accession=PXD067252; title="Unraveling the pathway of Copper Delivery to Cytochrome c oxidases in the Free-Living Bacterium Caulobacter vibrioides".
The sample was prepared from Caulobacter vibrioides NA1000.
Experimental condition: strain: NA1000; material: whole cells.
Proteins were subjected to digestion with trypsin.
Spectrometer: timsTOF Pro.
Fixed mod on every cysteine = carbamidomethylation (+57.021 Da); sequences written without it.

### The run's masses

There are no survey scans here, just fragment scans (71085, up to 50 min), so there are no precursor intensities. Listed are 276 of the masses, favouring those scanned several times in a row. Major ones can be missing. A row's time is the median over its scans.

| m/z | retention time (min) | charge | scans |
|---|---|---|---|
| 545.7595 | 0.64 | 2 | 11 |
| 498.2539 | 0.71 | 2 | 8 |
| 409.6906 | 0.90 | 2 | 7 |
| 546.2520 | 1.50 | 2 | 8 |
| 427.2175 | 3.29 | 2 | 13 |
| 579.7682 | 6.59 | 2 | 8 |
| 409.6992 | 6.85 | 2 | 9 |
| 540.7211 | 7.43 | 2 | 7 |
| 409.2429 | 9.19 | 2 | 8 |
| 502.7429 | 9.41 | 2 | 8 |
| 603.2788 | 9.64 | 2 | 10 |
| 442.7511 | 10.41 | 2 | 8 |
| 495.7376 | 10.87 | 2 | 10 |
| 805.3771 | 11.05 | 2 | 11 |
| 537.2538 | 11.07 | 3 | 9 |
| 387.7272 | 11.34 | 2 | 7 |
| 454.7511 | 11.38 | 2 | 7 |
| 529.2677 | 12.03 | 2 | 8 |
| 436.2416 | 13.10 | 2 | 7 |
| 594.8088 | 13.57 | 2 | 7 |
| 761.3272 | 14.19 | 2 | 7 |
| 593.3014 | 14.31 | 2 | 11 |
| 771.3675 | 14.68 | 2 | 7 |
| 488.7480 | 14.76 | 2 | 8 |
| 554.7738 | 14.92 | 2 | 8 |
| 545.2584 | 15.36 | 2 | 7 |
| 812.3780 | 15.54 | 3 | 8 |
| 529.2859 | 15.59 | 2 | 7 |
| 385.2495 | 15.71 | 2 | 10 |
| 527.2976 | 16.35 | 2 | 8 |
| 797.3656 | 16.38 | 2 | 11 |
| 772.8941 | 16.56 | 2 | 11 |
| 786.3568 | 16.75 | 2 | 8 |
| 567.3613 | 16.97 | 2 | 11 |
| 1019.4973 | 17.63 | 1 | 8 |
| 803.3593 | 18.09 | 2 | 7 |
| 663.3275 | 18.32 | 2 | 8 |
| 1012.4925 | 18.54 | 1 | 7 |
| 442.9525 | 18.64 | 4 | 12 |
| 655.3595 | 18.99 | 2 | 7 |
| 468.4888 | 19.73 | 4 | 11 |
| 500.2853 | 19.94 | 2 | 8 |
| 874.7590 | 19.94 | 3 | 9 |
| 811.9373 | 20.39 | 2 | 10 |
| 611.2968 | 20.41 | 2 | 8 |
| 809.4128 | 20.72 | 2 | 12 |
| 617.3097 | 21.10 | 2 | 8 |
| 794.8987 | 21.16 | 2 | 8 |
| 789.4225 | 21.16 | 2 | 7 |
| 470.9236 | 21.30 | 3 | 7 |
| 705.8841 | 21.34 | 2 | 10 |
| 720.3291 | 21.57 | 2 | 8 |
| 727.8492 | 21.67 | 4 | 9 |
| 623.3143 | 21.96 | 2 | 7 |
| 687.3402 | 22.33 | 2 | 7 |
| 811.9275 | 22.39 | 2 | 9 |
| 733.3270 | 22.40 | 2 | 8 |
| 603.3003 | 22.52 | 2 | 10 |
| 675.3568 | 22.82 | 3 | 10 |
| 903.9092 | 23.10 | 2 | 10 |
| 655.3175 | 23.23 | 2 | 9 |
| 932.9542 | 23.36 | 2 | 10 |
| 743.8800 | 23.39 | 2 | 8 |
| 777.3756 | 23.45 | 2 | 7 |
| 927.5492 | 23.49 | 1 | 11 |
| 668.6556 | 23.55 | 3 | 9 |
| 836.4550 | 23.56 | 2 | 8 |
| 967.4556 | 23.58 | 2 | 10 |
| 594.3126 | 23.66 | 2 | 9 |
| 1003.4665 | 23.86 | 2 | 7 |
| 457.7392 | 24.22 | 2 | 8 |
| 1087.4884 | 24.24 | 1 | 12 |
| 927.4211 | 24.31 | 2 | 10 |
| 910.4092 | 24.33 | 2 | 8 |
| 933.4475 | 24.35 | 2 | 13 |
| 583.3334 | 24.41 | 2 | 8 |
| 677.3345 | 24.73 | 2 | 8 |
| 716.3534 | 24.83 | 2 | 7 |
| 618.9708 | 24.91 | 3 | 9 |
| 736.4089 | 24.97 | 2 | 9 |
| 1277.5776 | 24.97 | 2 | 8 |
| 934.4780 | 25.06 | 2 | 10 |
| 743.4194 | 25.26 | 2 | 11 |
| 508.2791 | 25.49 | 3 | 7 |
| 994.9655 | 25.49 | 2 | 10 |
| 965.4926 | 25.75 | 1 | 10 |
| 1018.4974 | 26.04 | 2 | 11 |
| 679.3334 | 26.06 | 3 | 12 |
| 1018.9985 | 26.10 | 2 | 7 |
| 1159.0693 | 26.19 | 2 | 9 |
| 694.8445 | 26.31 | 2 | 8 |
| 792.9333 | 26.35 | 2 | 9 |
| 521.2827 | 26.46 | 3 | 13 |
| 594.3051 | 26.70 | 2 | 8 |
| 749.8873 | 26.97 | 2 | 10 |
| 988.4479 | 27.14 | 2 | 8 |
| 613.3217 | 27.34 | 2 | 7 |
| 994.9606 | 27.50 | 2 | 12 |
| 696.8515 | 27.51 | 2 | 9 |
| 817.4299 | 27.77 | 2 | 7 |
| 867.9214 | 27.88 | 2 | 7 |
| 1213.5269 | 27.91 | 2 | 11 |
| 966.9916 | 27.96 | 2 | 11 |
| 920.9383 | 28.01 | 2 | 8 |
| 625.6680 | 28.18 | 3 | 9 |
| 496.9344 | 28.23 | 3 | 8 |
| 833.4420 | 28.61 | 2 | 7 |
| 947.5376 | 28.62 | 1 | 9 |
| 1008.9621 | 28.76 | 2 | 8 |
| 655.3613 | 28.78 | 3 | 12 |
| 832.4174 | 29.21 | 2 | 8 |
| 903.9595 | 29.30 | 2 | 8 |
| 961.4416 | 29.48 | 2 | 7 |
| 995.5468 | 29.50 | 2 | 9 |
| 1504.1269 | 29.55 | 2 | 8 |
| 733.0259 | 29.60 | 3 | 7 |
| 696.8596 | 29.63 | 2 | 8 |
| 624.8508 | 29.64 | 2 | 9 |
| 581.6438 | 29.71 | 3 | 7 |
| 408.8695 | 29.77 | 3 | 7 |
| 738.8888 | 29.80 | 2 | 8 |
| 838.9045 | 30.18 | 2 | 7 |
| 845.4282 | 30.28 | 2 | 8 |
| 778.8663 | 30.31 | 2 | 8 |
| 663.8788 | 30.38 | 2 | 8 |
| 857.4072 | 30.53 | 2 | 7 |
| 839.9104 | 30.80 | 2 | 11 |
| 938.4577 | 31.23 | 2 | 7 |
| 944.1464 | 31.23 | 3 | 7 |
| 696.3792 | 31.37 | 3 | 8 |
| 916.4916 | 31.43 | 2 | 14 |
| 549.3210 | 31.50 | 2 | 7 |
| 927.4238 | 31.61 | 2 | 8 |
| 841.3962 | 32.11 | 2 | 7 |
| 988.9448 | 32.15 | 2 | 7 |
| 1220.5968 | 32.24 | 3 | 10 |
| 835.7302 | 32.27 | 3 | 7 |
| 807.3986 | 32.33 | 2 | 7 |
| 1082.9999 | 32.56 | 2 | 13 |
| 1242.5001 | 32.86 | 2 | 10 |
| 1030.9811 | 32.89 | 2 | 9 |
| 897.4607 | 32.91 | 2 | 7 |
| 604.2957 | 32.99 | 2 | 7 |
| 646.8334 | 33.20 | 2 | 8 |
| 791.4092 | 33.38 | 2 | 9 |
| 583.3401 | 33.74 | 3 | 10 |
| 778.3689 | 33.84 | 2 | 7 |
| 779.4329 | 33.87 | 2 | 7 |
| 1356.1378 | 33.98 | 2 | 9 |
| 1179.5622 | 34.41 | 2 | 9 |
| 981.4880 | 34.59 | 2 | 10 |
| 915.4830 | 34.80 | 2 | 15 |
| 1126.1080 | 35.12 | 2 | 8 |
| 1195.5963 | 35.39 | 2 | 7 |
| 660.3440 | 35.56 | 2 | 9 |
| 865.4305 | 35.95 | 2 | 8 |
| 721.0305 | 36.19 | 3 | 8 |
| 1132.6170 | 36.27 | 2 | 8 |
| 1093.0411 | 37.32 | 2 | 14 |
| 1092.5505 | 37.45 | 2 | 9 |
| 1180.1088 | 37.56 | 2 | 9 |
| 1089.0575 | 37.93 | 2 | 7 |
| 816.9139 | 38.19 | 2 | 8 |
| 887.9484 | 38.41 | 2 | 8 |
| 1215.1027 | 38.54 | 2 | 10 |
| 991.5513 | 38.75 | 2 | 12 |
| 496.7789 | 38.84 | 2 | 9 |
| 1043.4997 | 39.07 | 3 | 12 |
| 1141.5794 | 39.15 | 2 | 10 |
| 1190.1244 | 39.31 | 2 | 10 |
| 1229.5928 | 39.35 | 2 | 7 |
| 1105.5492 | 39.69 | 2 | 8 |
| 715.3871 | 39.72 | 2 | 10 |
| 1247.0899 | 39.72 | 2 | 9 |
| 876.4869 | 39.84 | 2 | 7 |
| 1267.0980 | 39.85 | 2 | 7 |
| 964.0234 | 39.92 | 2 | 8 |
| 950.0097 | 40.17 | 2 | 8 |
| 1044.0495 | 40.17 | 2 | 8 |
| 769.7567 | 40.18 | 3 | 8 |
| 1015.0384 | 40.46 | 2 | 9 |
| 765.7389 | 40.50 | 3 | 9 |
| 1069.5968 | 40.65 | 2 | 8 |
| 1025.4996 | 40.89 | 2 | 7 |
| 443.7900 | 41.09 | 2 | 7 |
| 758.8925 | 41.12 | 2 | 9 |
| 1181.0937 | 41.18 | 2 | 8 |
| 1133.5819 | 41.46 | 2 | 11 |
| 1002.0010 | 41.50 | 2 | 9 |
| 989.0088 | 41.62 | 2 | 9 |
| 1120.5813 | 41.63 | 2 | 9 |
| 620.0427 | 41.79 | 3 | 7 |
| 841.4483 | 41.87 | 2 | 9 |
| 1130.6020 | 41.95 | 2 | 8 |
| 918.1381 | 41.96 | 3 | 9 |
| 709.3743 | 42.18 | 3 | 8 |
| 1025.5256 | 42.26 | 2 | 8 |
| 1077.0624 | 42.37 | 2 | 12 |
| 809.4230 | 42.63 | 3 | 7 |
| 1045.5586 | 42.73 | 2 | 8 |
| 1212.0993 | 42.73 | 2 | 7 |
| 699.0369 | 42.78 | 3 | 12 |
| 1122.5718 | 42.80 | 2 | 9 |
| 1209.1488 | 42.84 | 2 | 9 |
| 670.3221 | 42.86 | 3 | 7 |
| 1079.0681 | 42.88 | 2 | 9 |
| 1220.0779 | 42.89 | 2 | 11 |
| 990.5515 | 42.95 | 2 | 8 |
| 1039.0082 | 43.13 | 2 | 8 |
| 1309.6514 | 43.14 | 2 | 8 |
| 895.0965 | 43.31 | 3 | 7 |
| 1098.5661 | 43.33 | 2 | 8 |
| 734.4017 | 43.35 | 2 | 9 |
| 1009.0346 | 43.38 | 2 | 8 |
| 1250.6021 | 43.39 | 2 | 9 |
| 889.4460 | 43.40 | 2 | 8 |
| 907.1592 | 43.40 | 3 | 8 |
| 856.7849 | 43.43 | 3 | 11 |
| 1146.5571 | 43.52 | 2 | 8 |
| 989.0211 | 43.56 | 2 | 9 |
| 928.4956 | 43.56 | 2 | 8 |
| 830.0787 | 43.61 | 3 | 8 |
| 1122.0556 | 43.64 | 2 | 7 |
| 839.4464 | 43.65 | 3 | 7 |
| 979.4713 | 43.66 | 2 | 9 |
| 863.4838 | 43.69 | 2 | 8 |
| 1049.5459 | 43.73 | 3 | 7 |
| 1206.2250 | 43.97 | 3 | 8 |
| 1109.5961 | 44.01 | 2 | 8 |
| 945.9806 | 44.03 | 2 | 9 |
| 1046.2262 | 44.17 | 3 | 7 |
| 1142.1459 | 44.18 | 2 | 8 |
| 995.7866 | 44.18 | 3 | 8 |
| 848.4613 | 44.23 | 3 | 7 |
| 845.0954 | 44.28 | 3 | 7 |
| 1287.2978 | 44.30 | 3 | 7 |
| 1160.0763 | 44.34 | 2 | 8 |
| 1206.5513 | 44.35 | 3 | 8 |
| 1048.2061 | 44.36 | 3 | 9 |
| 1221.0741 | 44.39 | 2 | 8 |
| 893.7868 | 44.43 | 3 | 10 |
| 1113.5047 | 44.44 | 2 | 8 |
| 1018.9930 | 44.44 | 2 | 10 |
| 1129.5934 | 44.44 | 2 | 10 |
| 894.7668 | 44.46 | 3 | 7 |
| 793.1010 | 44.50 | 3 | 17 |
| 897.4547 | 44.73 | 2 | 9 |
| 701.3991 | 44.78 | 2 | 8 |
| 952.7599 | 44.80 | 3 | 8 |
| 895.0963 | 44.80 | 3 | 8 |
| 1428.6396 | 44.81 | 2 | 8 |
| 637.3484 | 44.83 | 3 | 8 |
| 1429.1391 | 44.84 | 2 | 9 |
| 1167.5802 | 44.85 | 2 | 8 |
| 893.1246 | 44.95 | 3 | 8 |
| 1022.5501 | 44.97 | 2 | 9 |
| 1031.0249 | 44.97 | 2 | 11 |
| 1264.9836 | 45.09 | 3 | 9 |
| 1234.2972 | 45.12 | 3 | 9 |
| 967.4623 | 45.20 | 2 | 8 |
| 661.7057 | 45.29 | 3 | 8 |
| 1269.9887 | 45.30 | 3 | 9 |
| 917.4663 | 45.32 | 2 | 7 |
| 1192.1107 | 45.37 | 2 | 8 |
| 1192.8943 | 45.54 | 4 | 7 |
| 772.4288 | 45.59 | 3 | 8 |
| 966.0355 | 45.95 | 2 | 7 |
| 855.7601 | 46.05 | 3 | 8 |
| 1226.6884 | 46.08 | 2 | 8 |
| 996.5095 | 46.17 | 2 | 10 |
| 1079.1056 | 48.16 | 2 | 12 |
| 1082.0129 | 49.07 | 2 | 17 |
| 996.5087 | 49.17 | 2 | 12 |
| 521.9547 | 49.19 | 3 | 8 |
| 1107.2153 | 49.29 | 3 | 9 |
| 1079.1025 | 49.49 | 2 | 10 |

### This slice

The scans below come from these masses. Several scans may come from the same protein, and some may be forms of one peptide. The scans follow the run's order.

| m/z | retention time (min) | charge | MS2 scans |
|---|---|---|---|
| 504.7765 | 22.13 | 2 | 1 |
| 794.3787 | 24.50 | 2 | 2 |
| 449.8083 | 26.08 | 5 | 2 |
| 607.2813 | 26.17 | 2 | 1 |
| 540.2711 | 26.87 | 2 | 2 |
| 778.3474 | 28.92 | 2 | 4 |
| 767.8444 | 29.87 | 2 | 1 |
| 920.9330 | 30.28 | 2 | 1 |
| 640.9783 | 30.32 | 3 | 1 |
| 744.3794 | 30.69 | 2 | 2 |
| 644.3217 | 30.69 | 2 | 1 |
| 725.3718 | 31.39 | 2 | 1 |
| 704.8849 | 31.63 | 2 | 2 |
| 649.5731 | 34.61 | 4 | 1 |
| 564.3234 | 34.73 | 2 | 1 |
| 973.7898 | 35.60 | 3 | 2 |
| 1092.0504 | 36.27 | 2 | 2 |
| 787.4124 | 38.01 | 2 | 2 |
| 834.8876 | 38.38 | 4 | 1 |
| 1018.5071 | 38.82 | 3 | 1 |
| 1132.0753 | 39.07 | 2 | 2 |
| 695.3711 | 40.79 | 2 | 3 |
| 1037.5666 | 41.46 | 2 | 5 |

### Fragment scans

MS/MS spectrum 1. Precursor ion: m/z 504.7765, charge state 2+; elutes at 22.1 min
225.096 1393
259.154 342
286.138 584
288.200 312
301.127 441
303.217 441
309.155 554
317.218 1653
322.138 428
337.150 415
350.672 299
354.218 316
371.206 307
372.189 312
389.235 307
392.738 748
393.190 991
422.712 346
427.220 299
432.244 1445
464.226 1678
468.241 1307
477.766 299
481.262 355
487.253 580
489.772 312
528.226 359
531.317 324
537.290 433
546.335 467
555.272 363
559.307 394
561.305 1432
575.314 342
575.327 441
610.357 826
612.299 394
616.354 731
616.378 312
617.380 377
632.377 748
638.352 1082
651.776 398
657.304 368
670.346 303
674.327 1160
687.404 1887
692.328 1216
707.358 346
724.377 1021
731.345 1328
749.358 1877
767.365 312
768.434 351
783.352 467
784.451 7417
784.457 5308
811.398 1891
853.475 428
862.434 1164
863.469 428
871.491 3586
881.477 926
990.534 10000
Suggested sequence: HSPAALDGLK
Posterior probability: 99%
From: Xaa-pro aminopeptidase (CCNA_01593, A0A0H3C8H0)
Peaks accounted for: {"b(2)": 225.096, "internal LDG": 286.138, "y(3)": 317.218, "y(8) 2+": 392.738, "b(4)": 393.190, "b(9)-H2O 2+": 422.712, "y(4)": 432.244, "b(5)": 464.226, "b(6)-H2O": 559.307, "y(6)": 616.378, "b(7)-H2O": 674.327, "y(7)": 687.404, "b(7)": 692.328, "b(8)-H2O": 731.345, "b(8)": 749.358, "y(8)": 784.457, "y(9)-H2O": 853.475, "b(9)": 862.434, "y(9)": 871.491}

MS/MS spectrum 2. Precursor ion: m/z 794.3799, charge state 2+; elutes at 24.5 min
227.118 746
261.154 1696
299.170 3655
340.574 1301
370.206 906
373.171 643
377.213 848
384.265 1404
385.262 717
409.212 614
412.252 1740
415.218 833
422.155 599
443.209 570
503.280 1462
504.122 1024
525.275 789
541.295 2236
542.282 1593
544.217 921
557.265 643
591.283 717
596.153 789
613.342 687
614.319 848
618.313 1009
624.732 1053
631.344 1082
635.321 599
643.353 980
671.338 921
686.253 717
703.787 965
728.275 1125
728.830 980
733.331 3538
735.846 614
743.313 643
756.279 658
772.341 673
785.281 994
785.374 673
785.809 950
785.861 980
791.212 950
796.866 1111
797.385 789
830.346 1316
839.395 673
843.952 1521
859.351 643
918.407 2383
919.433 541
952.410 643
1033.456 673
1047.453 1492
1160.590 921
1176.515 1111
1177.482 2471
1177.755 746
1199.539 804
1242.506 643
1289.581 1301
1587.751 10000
Suggested sequence: not identified

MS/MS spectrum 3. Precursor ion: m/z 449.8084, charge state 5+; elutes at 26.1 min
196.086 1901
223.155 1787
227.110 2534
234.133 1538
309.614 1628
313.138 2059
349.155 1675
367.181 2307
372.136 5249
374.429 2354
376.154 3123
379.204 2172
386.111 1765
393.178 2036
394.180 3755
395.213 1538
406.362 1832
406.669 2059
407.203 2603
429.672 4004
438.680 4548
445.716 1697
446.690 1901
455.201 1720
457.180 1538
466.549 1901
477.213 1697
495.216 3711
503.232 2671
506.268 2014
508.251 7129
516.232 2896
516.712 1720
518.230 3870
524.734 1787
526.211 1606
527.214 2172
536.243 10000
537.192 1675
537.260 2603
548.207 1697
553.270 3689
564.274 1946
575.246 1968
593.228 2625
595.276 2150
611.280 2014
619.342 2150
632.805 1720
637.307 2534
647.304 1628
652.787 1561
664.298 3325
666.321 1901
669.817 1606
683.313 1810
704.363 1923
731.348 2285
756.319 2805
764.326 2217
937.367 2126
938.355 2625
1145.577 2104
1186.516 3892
Suggested sequence: SRYEQSPDHHHDHLIDMK
Posterior probability: 90%
From: Ferric uptake regulation protein (fur, A0A0H3C2M1)
Peaks accounted for: {"b(2)-NH3": 227.110, "y(3)-NH3": 376.154, "a(3)": 379.204, "y(3)": 393.178, "b(3)": 407.203, "y(11) 3+": 466.549, "internal HDHL": 503.232, "y(4)": 506.268, "a(4)": 508.251, "b(4)-H2O": 518.230, "b(4)": 536.243, "y(9)-H2O 2+": 564.274, "y(5)": 619.342, "y(10)-H2O 2+": 632.805, "b(5)": 664.298}

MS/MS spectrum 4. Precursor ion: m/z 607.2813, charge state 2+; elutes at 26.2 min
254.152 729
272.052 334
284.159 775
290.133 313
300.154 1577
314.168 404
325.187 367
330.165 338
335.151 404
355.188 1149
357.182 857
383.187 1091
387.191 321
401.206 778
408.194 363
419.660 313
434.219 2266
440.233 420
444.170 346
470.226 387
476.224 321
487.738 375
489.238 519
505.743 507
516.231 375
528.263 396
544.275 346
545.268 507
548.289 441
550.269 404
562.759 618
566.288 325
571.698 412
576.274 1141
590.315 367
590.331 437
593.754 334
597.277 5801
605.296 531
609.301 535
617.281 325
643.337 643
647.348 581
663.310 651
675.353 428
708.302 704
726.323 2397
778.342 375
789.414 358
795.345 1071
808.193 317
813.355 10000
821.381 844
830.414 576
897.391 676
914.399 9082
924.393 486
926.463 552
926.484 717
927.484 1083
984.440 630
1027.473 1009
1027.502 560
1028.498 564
Suggested sequence: ADLTSEYVCR
Posterior probability: 99%
From: Cyclohexanone monooxygenase (CCNA_02652, A0A0H3CB53)
Peaks accounted for: {"b(3)": 300.154, "internal DLT": 330.165, "y(2)": 335.151, "b(4)-H2O": 383.187, "b(4)": 401.206, "y(3)": 434.219, "b(5)-H2O": 470.226, "y(8)-NH3 2+": 505.743, "y(9)-H2O 2+": 562.759, "y(4)": 597.277, "b(6)": 617.281, "y(5)-H2O": 708.302, "y(5)": 726.323, "y(6)-H2O": 795.345, "y(6)": 813.355, "y(7)-NH3": 897.391, "y(7)": 914.399, "y(8)": 1027.502, "y(8) M+1": 1028.498}

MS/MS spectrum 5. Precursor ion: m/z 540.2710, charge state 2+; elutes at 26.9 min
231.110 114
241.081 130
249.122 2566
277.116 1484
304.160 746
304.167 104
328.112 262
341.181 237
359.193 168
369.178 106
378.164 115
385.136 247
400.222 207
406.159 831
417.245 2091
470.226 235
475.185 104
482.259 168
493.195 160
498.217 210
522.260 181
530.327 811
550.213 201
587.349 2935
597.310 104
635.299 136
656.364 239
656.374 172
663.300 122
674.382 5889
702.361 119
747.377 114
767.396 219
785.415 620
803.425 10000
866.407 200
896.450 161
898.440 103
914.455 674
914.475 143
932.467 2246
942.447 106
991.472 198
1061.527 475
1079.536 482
Suggested sequence: FEESGIIER
Posterior probability: 99%
From: Ferric uptake regulation protein (fur, A0A0H3C2M1)
Peaks accounted for: {"a(2)": 249.122, "b(2)": 277.116, "y(2)": 304.160, "a(3)": 378.164, "y(3)-NH3": 400.222, "b(3)": 406.159, "y(3)": 417.245, "b(4)-H2O": 475.185, "b(4)": 493.195, "y(4)": 530.327, "b(5)": 550.213, "y(5)": 587.349, "a(6)": 635.299, "y(6)-H2O": 656.374, "b(6)": 663.300, "y(6)": 674.382, "y(7)-H2O": 785.415, "y(7)": 803.425, "y(8)-H2O": 914.455, "y(8)": 932.467, "prec": 1079.536}

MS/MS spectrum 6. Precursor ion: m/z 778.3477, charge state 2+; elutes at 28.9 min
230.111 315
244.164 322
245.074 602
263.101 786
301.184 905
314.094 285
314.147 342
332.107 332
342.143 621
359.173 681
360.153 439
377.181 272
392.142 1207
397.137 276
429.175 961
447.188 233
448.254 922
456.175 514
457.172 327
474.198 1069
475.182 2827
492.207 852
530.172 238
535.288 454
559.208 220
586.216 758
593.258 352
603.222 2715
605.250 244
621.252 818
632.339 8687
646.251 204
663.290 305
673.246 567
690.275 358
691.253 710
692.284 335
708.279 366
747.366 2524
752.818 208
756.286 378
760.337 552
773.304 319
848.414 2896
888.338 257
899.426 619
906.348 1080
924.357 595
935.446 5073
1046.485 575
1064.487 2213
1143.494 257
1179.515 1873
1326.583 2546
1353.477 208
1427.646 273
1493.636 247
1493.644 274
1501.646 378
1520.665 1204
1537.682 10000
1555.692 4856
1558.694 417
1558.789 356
Suggested sequence: QTFDESTDPSFGPK
Posterior probability: 99%
From: Xaa-pro aminopeptidase (CCNA_01593, A0A0H3C8H0)
Peaks accounted for: {"b(2)": 230.111, "y(2)": 244.164, "internal DE": 245.074, "internal FD": 263.101, "y(3)": 301.184, "internal DES": 332.107, "b(3)-H2O": 359.173, "b(3)-NH3": 360.153, "b(3)": 377.181, "internal FDE": 392.142, "internal DPSF": 447.188, "y(4)": 448.254, "b(4)-H2O": 474.198, "b(4)-NH3": 475.182, "b(4)": 492.207, "y(5)": 535.288, "a(5)": 593.258, "b(5)": 621.252, "y(6)": 632.339, "b(6)-H2O": 690.275, "b(6)-NH3": 691.253, "b(6)": 708.279, "y(7)": 747.366, "y(8)": 848.414, "b(8)-H2O": 906.348, "b(8)": 924.357, "y(9)": 935.446, "y(10)-H2O": 1046.485, "y(10)": 1064.487, "y(11)": 1179.515, "y(12)": 1326.583, "prec": 1555.692}

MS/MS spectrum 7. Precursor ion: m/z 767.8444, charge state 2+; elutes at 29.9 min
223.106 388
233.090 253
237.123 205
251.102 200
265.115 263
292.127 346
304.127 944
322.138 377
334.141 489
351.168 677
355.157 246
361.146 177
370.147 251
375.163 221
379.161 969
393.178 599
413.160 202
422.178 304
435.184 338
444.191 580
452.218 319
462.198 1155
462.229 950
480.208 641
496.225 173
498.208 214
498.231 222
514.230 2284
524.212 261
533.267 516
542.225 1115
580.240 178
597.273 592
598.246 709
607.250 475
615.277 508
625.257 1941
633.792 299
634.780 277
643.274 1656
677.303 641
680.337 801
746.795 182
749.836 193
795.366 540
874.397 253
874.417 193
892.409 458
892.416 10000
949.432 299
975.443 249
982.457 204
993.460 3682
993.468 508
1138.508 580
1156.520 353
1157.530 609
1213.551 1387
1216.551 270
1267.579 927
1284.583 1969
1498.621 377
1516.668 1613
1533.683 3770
Suggested sequence: YSAGYTPDFAGTER
Posterior probability: 99%
From: Cyclohexanone monooxygenase (CCNA_02652, A0A0H3CB53)
Peaks accounted for: {"a(2)": 223.106, "b(2)-H2O": 233.090, "b(2)": 251.102, "internal AGY": 292.127, "b(3)-H2O": 304.127, "b(3)": 322.138, "internal DFA": 334.141, "a(4)": 351.168, "b(4)-H2O": 361.146, "b(4)": 379.161, "internal AGYT": 393.178, "y(4)": 462.229, "a(5)": 514.230, "b(5)-H2O": 524.212, "y(5)": 533.267, "b(5)": 542.225, "a(6)": 615.277, "b(6)-H2O": 625.257, "y(12)-H2O 2+": 633.792, "b(6)": 643.274, "y(13)-H2O 2+": 677.303, "y(6)": 680.337, "y(7)": 795.366, "y(8)-H2O": 874.397, "y(8)": 892.416, "y(9)-H2O": 975.443, "y(9)": 993.460, "y(10)-H2O": 1138.508, "y(10)": 1156.520, "y(11)": 1213.551, "y(12)": 1284.583}

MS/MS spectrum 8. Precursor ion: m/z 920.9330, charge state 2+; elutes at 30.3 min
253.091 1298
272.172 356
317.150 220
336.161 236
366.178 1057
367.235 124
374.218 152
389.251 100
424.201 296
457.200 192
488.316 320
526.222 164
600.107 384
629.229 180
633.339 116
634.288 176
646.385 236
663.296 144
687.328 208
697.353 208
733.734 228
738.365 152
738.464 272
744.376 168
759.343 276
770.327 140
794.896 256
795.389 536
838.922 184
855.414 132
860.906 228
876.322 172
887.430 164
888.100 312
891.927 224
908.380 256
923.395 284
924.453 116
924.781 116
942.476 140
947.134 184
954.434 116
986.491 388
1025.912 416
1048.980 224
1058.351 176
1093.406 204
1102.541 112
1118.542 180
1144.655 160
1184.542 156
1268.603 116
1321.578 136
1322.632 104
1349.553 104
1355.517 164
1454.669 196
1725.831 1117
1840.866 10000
Suggested sequence: DHLGPGYDVETHFTPR
Posterior probability: 99%
From: Cyclohexanone monooxygenase (CCNA_02652, A0A0H3CB53)
Peaks accounted for: {"b(2)": 253.091, "y(2)": 272.172, "b(3)": 366.178, "y(14) 2+": 794.896, "y(7)": 887.430, "b(9)": 954.434, "y(8)": 986.491, "b(11)": 1184.542, "b(12)": 1321.578, "y(15)": 1725.831, "prec": 1840.866}

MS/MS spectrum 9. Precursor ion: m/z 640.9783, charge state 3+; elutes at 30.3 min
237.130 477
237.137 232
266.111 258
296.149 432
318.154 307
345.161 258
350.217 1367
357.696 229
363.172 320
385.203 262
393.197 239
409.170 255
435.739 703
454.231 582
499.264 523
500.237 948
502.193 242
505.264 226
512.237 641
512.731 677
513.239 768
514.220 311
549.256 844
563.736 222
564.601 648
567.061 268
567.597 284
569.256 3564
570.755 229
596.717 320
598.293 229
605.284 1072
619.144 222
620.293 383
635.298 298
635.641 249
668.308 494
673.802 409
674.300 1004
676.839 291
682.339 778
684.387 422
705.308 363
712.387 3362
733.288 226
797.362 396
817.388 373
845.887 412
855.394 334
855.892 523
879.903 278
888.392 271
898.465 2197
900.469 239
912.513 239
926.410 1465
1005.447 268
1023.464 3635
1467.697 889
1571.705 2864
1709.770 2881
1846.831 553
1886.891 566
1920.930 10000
Suggested sequence: IVHPQHWPEDLDYSGK
Posterior probability: 99%
From: Cyclohexanone monooxygenase (CCNA_02652, A0A0H3CB53)
Peaks accounted for: {"b(3)": 350.217, "y(4)": 454.231, "internal HPQH": 500.237, "y(9) 2+": 512.237, "internal PQHW": 549.256, "y(5)": 569.256, "b(10) 2+": 620.293, "prec-NH3 3+": 635.298, "y(11) 2+": 673.802, "b(11) 2+": 676.839, "y(6)": 682.339, "b(6)": 712.387, "y(7)": 797.362, "y(14)-H2O 2+": 845.887, "b(7)": 898.465, "y(8)": 926.410, "y(9)-H2O": 1005.447, "y(9)": 1023.464, "b(12)": 1467.697, "y(13)": 1571.705, "prec": 1920.930}

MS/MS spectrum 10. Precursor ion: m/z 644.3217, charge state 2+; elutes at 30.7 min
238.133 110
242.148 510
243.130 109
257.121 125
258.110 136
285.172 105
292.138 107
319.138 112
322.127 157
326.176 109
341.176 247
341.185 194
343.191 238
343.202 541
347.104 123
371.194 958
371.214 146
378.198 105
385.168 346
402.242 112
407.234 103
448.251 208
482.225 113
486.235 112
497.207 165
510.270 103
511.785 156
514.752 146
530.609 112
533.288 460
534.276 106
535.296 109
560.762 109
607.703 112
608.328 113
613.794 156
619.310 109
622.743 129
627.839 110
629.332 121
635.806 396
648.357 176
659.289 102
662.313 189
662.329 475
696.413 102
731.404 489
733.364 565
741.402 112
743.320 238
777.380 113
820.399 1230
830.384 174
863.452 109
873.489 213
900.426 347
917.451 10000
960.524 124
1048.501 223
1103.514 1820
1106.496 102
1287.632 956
Suggested sequence: AIGEPSAEMVQR
Posterior probability: 99%
From: Xaa-pro aminopeptidase (CCNA_01593, A0A0H3C8H0)
Peaks accounted for: {"b(3)": 242.148, "b(4)": 371.194, "y(3)": 402.242, "y(9)-H2O 2+": 514.752, "y(4)": 533.288, "prec-NH3 2+": 635.806, "y(5)": 662.329, "y(6)": 733.364, "y(7)": 820.399, "y(8)-NH3": 900.426, "y(8)": 917.451, "y(10)": 1103.514, "prec": 1287.632}

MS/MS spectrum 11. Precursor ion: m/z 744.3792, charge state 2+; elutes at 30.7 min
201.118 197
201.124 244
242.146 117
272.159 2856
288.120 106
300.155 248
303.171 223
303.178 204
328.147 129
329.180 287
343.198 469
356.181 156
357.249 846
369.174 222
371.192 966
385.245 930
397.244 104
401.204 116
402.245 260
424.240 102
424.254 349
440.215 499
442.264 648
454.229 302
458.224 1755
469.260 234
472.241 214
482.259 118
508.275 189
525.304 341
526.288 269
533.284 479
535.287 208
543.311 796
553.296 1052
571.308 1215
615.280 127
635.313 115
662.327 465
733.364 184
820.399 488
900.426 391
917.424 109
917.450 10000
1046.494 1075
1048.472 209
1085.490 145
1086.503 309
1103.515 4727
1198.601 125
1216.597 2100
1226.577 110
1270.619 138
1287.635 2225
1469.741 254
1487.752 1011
Relative to scan 10, the neutral mass is about 200.12 Da heavier. Shared peaks include scan 10's y(3), y(4), y(5), y(6), y(7), y(8) and y(10). Shifted by that mass: scan 10's b(3) to 442.264 (b(5) here), b(4) to 571.308 (b(6) here).
Suggested sequence: TVAIGEPSAEMVQR
Posterior probability: 99%
From: Xaa-pro aminopeptidase (CCNA_01593, A0A0H3C8H0)
Peaks accounted for: {"b(2)": 201.124, "b(3)": 272.159, "internal SAE": 288.120, "internal IGE": 300.155, "y(2)": 303.178, "a(4)": 357.249, "internal AIGE": 371.192, "b(4)": 385.245, "y(3)": 402.245, "b(5)-H2O": 424.254, "b(5)": 442.264, "y(4)": 533.284, "a(6)": 543.311, "b(6)-H2O": 553.296, "b(6)": 571.308, "internal PSAEMV": 615.280, "y(12)-H2O 2+": 635.313, "y(5)": 662.327, "y(6)": 733.364, "y(7)": 820.399, "y(8)-NH3": 900.426, "y(8)": 917.450, "y(9)": 1046.494, "y(10)-H2O": 1085.490, "b(11)": 1086.503, "y(10)": 1103.515, "y(11)-H2O": 1198.601, "y(11)": 1216.597, "y(12)-NH3": 1270.619, "y(12)": 1287.635, "prec": 1487.752}

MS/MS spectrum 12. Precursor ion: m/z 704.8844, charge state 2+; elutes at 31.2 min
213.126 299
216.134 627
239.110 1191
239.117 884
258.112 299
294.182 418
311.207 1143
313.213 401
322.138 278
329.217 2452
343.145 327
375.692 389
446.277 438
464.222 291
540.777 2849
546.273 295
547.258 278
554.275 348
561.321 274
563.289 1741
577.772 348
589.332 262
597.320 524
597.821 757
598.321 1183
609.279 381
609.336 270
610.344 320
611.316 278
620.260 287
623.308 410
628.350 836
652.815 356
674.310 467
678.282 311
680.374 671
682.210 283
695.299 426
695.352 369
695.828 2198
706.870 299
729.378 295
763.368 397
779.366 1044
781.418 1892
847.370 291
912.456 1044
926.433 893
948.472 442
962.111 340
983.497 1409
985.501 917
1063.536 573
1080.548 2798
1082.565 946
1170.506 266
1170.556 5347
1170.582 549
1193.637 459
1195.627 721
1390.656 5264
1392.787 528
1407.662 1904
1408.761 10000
Suggested sequence: SKLPAMTAYGITR
Posterior probability: 99%
From: Cyclohexanone monooxygenase (CCNA_02652, A0A0H3CB53)
Peaks accounted for: {"b(2)": 216.134, "b(3)-H2O": 311.207, "b(3)": 329.217, "y(4)": 446.277, "y(10) 2+": 540.777, "y(11) 2+": 597.320, "y(11) 2+ M+1": 597.821, "y(5)": 609.336, "b(6)-H2O": 610.344, "b(6)-NH3": 611.316, "b(6)": 628.350, "y(6)": 680.374, "y(7)": 781.418, "y(8)": 912.456, "y(9)": 983.497, "y(10)-NH3": 1063.536, "y(10)": 1080.548, "y(11)": 1193.637, "prec": 1408.761}

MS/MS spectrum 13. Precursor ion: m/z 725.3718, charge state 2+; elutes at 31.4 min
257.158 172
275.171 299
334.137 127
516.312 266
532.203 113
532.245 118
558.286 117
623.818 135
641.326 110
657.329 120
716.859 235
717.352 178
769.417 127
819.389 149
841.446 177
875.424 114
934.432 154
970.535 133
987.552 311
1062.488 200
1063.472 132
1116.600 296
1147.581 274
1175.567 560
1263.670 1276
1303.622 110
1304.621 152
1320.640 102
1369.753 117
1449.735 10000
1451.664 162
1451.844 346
Suggested sequence: ADFESLRDQLQK
Posterior probability: 99%
From: Flagellin FljL (fljL, P18914)
Peaks accounted for: {"y(2)": 275.171, "b(3)": 334.137, "y(4)": 516.312, "b(5)-H2O": 532.203, "y(10)-NH3 2+": 623.818, "prec-NH3 2+": 716.859, "y(6)-H2O": 769.417, "b(7)": 819.389, "b(8)": 934.432, "y(8)-NH3": 970.535, "y(8)": 987.552, "b(9)": 1062.488, "y(9)": 1116.600, "b(10)": 1175.567, "y(10)": 1263.670, "b(11)": 1303.622, "b(11) M+1": 1304.621, "prec": 1449.735}

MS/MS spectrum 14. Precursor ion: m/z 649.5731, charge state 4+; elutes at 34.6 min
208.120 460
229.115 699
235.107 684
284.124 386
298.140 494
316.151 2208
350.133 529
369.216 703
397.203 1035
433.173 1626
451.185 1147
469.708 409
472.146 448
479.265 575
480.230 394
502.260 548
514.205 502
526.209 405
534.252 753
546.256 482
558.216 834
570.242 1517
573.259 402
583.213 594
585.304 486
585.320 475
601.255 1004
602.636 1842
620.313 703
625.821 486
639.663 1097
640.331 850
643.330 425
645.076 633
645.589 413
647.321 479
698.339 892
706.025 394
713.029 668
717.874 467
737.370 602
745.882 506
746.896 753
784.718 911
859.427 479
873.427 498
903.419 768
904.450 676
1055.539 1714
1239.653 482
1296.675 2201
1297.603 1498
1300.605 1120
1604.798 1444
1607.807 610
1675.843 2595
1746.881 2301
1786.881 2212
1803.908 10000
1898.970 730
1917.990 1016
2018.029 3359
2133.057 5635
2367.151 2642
Suggested sequence: DLSFDTIGAANGHGALPHYRPTER
Posterior probability: 99%
From: Xaa-pro aminopeptidase (CCNA_01593, A0A0H3C8H0)
Peaks accounted for: {"b(2)": 229.115, "internal SF": 235.107, "b(3)-H2O": 298.140, "b(3)": 316.151, "internal SFD": 350.133, "internal SFDT": 451.185, "y(4)": 502.260, "y(18) 3+": 639.663, "y(11)-NH3 2+": 640.331, "prec-H2O 4+": 645.076, "y(13)-NH3 2+": 737.370, "y(13) 2+": 745.882, "y(8)": 1055.539, "y(10)": 1239.653, "y(11)": 1296.675, "y(14)": 1604.798, "y(15)": 1675.843, "y(16)": 1746.881, "y(17)-NH3": 1786.881, "y(17)": 1803.908, "y(18)-H2O": 1898.970, "y(19)": 2018.029, "y(20)": 2133.057, "y(22)": 2367.151}

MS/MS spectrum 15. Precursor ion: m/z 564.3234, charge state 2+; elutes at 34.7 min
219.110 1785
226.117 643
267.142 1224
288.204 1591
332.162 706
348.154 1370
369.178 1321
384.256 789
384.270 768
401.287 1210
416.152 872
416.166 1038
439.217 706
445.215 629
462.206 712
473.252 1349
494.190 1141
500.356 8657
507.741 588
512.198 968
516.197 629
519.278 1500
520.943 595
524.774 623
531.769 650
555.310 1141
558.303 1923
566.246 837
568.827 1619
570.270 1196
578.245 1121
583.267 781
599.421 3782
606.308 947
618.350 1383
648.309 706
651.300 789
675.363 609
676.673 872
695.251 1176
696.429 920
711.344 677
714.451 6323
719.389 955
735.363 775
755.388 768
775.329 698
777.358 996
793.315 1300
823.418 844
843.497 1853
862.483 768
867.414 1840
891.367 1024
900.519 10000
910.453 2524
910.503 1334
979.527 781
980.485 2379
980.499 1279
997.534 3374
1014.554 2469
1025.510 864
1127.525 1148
Suggested sequence: LNGEDVVILR
Posterior probability: 99%
From: Toxin ParE3 (parE3, Q9A4S4)
Peaks accounted for: {"b(3)-H2O": 267.142, "y(2)": 288.204, "y(3)-NH3": 384.256, "y(3)": 401.287, "y(4)": 500.356, "b(5)-NH3": 512.198, "prec-H2O 2+": 555.310, "y(5)": 599.421, "y(6)-H2O": 696.429, "y(6)": 714.451, "b(8)-NH3": 823.418, "y(7)": 843.497, "y(8)": 900.519, "y(9)-NH3": 997.534, "y(9)": 1014.554}

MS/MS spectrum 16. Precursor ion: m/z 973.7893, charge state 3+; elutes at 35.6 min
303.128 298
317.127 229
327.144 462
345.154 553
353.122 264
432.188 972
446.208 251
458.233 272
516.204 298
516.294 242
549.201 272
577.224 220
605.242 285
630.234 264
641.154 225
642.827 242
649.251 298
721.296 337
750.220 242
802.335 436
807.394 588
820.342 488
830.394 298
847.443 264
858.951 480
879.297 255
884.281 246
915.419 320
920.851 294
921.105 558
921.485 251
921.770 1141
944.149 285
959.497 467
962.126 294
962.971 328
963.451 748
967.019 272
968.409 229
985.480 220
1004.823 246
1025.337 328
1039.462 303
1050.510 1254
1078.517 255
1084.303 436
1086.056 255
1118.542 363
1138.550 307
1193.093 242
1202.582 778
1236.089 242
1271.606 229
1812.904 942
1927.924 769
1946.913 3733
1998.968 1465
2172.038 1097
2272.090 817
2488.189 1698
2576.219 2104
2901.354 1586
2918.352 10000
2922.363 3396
Suggested sequence: ASWSSETATWTVEAEHDGKPVTLTCR
Posterior probability: 90%
From: Cyclohexanone monooxygenase (CCNA_02652, A0A0H3CB53)
Peaks accounted for: {"b(3)-H2O": 327.144, "b(3)": 345.154, "b(4)": 432.188, "y(9) 2+": 516.294, "b(8)-H2O": 802.335, "b(8)": 820.342, "y(24) 3+": 921.105, "y(18) 2+": 1050.510, "y(22)-NH3 2+": 1236.089, "y(16)": 1812.904, "y(17)": 1998.968, "y(20)": 2272.090, "y(22)": 2488.189}

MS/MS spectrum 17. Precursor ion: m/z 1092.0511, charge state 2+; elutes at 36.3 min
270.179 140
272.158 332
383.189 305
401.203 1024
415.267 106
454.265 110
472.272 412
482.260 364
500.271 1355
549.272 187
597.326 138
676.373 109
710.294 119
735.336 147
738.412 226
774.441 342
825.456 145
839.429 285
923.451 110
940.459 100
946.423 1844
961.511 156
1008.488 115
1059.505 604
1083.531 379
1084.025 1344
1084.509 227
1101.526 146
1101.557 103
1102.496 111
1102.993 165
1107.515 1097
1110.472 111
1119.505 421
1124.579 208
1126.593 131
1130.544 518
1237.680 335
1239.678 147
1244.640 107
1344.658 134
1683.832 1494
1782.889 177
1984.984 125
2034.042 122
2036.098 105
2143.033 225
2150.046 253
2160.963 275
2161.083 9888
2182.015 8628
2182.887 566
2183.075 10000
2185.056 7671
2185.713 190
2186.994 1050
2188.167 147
Suggested sequence: SIAEVPNGATIAIPNDASTEGR
Posterior probability: 99%
From: Lipoprotein (CCNA_02747, A0A0H3CD03)
Peaks accounted for: {"b(3)": 272.158, "b(4)-H2O": 383.189, "b(4)": 401.203, "b(5)-H2O": 482.260, "b(5)": 500.271, "y(5)": 549.272, "b(6)": 597.326, "y(7)": 735.336, "b(9)": 839.429, "b(10)-NH3": 923.451, "b(10)": 940.459, "y(9)": 946.423, "y(10)": 1059.505, "prec-NH3 2+": 1083.531, "b(12)": 1124.579, "y(11)": 1130.544, "b(13)": 1237.680, "y(13)": 1344.658, "y(17)": 1683.832, "y(18)": 1782.889}

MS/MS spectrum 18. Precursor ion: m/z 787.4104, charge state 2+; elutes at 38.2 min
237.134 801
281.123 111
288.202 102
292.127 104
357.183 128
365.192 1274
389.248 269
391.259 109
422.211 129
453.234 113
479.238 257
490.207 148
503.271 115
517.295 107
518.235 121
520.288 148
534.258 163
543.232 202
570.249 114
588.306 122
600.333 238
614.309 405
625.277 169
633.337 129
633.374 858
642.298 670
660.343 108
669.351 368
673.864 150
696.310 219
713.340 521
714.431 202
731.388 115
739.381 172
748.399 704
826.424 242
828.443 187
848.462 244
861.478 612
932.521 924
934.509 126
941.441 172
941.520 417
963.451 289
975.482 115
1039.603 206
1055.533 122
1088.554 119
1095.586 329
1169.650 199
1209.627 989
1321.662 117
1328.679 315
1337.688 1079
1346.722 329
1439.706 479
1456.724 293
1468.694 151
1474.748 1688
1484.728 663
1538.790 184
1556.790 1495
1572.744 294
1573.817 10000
Suggested sequence: VHQNYALDLMTLR
Posterior probability: 99%
From: Cyclohexanone monooxygenase (CCNA_02652, A0A0H3CB53)
Peaks accounted for: {"b(2)": 237.134, "y(2)": 288.202, "b(3)": 365.192, "y(3)": 389.248, "b(4)": 479.238, "y(4)-NH3": 503.271, "y(4)": 520.288, "internal HQNY": 543.232, "b(5)-NH3": 625.277, "y(5)": 633.374, "b(5)": 642.298, "y(11)-H2O 2+": 660.343, "y(11) 2+": 669.351, "b(6)-NH3": 696.310, "b(6)": 713.340, "y(6)": 748.399, "b(7)": 826.424, "y(7)": 861.478, "y(8)": 932.521, "b(8)": 941.441, "y(9)": 1095.586, "y(10)": 1209.627, "y(11)": 1337.688, "y(12)-H2O": 1456.724, "y(12)": 1474.748, "prec": 1573.817}

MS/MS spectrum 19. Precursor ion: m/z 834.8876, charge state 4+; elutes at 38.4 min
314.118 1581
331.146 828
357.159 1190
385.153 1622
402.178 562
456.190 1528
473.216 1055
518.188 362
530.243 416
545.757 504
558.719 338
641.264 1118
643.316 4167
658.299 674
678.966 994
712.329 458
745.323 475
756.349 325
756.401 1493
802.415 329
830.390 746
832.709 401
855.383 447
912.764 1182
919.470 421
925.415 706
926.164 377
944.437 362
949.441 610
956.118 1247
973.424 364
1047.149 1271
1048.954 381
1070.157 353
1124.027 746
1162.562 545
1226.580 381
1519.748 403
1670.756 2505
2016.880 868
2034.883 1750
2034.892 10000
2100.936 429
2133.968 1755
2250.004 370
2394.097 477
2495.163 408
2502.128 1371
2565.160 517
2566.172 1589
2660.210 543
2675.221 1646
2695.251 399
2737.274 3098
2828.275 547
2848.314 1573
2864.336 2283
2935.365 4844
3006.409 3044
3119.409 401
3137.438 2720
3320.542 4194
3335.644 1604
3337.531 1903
Suggested sequence: QAMAAQGLDGFLVPHEDEHQNEYLPAANDR
Posterior probability: 99%
From: Xaa-pro aminopeptidase (CCNA_01593, A0A0H3C8H0)
Peaks accounted for: {"b(3)-NH3": 314.118, "b(3)": 331.146, "b(4)-NH3": 385.153, "b(4)": 402.178, "b(5)-NH3": 456.190, "b(5)": 473.216, "b(7)-NH3": 641.264, "y(6)": 643.316, "b(7)": 658.299, "y(17) 3+": 678.966, "y(7)": 756.401, "prec-H2O 4+": 830.390, "y(24) 3+": 912.764, "y(8)": 919.470, "b(10)-H2O": 925.415, "y(29) 3+": 1070.157, "y(19) 2+": 1124.027, "y(10)": 1162.562, "b(15)-NH3": 1519.748, "y(17)-H2O": 2016.880, "y(17)": 2034.892, "y(18)": 2133.968, "y(20)": 2394.097, "y(22)": 2566.172, "y(25)": 2864.336, "y(26)": 2935.365, "y(27)": 3006.409, "y(28)-H2O": 3119.409, "y(28)": 3137.438}

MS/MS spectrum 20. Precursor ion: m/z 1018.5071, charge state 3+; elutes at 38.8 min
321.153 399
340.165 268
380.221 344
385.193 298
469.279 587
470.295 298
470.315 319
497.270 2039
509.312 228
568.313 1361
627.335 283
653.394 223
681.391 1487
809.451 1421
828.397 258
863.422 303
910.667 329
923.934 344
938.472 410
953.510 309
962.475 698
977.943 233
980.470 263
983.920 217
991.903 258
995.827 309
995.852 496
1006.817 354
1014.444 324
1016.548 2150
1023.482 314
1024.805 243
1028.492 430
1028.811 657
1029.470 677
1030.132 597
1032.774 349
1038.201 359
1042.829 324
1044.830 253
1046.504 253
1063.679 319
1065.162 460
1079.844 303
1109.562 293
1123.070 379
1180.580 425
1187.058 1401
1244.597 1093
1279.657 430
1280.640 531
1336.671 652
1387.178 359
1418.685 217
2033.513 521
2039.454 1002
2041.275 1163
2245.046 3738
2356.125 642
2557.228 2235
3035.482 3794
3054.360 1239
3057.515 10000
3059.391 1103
Suggested sequence: APNTIALQPGMIVSNEPGYYKDGEYGIR
Posterior probability: 90%
From: Xaa-pro aminopeptidase (CCNA_01593, A0A0H3C8H0)
Peaks accounted for: {"a(5)": 469.279, "b(5)": 497.270, "b(6)": 568.313, "a(7)": 653.394, "b(7)": 681.391, "b(8)": 809.451, "y(16) 2+": 923.934, "y(26) 3+": 962.475, "y(17) 2+": 980.470, "b(21) 2+": 1123.070, "b(22) 2+": 1180.580, "y(21) 2+": 1187.058, "y(20)": 2245.046, "y(23)": 2557.228}

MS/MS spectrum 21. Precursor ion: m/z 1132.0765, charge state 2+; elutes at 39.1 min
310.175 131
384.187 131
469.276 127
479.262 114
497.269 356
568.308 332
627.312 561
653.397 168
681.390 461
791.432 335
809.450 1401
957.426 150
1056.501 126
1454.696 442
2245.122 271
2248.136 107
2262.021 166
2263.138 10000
Compared with scan 20, this peptide measures about 790.36 Da lighter. Shared peaks include that scan's b(5), b(6), b(7) and b(8). Moved by the same mass: scan 20's y(20) to 1454.696 (y(13) here).
Suggested sequence: APNTIALQPGMIVSNEPGYYK
Posterior probability: 90%
From: Xaa-pro aminopeptidase (CCNA_01593, A0A0H3C8H0)
Peaks accounted for: {"y(2)": 310.175, "b(4)": 384.187, "a(5)": 469.276, "b(5)-H2O": 479.262, "b(5)": 497.269, "b(6)": 568.308, "y(5)": 627.312, "a(7)": 653.397, "b(7)": 681.390, "b(8)-H2O": 791.432, "b(8)": 809.450, "y(8)": 957.426, "y(9)": 1056.501, "y(13)": 1454.696, "prec": 2263.138}

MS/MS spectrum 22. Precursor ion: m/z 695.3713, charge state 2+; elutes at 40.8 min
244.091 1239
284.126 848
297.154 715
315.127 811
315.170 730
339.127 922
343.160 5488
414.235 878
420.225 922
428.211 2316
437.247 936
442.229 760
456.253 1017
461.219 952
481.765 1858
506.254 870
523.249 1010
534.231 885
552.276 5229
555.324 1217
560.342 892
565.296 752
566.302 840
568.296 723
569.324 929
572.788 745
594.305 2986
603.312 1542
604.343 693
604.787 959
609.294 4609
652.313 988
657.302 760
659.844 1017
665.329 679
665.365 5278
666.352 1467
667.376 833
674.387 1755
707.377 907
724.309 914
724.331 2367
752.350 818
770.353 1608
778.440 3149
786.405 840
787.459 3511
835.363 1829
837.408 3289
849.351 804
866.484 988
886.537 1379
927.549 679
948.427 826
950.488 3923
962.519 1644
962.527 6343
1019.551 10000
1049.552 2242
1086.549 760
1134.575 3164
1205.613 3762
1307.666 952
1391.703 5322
Suggested sequence: AIADGPSILDYVR
Posterior probability: 99%
From: Cyclohexanone monooxygenase (CCNA_02652, A0A0H3CB53)
Peaks accounted for: {"internal ADG": 244.091, "y(3)-NH3": 420.225, "b(5)": 428.211, "y(3)": 437.247, "y(8) 2+": 481.765, "y(4)": 552.276, "y(11)-H2O 2+": 594.305, "y(11) 2+": 603.312, "y(12) 2+": 659.844, "y(5)": 665.365, "b(8)-H2O": 707.377, "y(6)": 778.440, "y(8)": 962.527, "y(9)": 1019.551, "y(10)": 1134.575, "y(11)": 1205.613}
Looks chimeric with: HRPDYTPHVDCGDFVVVINADKVK, charge 4, m/z 696.10; its peaks: y(5) 560.342, b(6) 770.353, y(7) 787.459, y(8) 886.537

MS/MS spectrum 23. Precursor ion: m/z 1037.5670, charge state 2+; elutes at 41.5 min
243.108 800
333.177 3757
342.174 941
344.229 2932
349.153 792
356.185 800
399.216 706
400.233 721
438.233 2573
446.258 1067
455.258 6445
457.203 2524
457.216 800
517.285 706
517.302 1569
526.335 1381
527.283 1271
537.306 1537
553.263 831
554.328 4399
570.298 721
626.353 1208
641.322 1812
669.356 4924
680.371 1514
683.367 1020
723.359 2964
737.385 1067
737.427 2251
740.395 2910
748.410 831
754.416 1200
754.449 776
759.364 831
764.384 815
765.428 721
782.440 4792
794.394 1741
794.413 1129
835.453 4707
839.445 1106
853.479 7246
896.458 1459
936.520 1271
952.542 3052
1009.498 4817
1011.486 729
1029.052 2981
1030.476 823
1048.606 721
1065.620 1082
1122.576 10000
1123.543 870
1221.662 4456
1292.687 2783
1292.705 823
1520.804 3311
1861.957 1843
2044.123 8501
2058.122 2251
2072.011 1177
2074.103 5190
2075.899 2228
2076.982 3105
Suggested sequence: VLNQVDLAVINTNYALDAK
Posterior probability: 99%
From: Lipoprotein (CCNA_02747, A0A0H3CD03)
Peaks accounted for: {"internal NQ": 243.108, "y(3)": 333.177, "internal NQV": 342.174, "internal NYA": 349.153, "b(4)-NH3": 438.233, "y(4)": 446.258, "b(4)": 455.258, "internal NQVD": 457.203, "y(5)": 517.302, "a(5)": 526.335, "b(5)-NH3": 537.306, "b(5)": 554.328, "b(6)": 669.356, "y(6)": 680.371, "a(7)": 754.449, "b(7)-NH3": 765.428, "b(7)": 782.440, "y(7)": 794.413, "b(8)-H2O": 835.453, "b(8)": 853.479, "b(9)": 952.542, "y(9)": 1009.498, "prec-NH3 2+": 1029.052, "b(10)-NH3": 1048.606, "b(10)": 1065.620, "y(10)": 1122.576, "y(11)": 1221.662, "y(12)": 1292.687, "y(14)": 1520.804, "y(17)": 1861.957}

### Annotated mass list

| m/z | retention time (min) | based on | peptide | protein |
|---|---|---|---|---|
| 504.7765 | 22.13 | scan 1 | HSPAALDGLK | Xaa-pro aminopeptidase (A0A0H3C8H0) |
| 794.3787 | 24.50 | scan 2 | not assigned | - |
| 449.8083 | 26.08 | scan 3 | SRYEQSPDHHHDHLIDMK | fur |
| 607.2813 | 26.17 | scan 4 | ADLTSEYVCR | Cyclohexanone monooxygenase (A0A0H3CB53) |
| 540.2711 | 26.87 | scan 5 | FEESGIIER | fur |
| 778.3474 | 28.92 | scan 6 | QTFDESTDPSFGPK | Xaa-pro aminopeptidase (A0A0H3C8H0) |
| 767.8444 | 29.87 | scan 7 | YSAGYTPDFAGTER | Cyclohexanone monooxygenase (A0A0H3CB53) |
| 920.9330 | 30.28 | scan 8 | DHLGPGYDVETHFTPR | Cyclohexanone monooxygenase (A0A0H3CB53) |
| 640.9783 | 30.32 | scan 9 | IVHPQHWPEDLDYSGK | Cyclohexanone monooxygenase (A0A0H3CB53) |
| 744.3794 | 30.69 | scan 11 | TVAIGEPSAEMVQR | Xaa-pro aminopeptidase (A0A0H3C8H0) |
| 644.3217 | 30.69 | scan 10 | AIGEPSAEMVQR | Xaa-pro aminopeptidase (A0A0H3C8H0) |
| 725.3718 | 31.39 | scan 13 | ADFESLRDQLQK | fljL |
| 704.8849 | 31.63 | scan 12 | SKLPAMTAYGITR | Cyclohexanone monooxygenase (A0A0H3CB53) |
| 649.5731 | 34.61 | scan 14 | DLSFDTIGAANGHGALPHYRPTER | Xaa-pro aminopeptidase (A0A0H3C8H0) |
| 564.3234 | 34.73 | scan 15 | LNGEDVVILR | parE3 |
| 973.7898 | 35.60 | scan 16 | ASWSSETATWTVEAEHDGKPVTLTCR | Cyclohexanone monooxygenase (A0A0H3CB53) |
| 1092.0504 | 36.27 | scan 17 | SIAEVPNGATIAIPNDASTEGR | Lipoprotein (A0A0H3CD03) |
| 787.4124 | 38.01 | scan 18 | VHQNYALDLMTLR | Cyclohexanone monooxygenase (A0A0H3CB53) |
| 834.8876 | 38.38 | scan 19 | QAMAAQGLDGFLVPHEDEHQNEYLPAANDR | Xaa-pro aminopeptidase (A0A0H3C8H0) |
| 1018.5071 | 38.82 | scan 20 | APNTIALQPGMIVSNEPGYYKDGEYGIR | Xaa-pro aminopeptidase (A0A0H3C8H0) |
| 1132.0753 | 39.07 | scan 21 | APNTIALQPGMIVSNEPGYYK | Xaa-pro aminopeptidase (A0A0H3C8H0) |
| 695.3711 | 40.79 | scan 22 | AIADGPSILDYVR | Cyclohexanone monooxygenase (A0A0H3CB53) |
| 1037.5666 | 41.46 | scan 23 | VLNQVDLAVINTNYALDAK | Lipoprotein (A0A0H3CD03) |

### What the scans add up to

- Scans 1, 6, 10, 11, 14, 19, 20 and 21: 8 peptides of Xaa-pro aminopeptidase (CCNA_01593, A0A0H3C8H0). These scans cover residues 3-16, 23-52, 124-133, 368-391, 420-433 and 497-524 of its 603 residues.
- Scans 3 and 5: 2 peptides of Ferric uptake regulation protein (fur, A0A0H3C2M1). These scans cover residues 61-69 and 77-94 of its 135 residues.
- Scans 4, 7, 8, 9, 12, 16, 18 and 22: 8 peptides of Cyclohexanone monooxygenase (CCNA_02652, A0A0H3CB53). These scans cover residues 75-87, 108-133, 144-157, 162-177, 227-239, 270-285, 395-404 and 456-468 of its 498 residues.
- Scans 17 and 23: 2 peptides of Lipoprotein (CCNA_02747, A0A0H3CD03). These scans cover residues 124-145 and 191-209 of its 270 residues.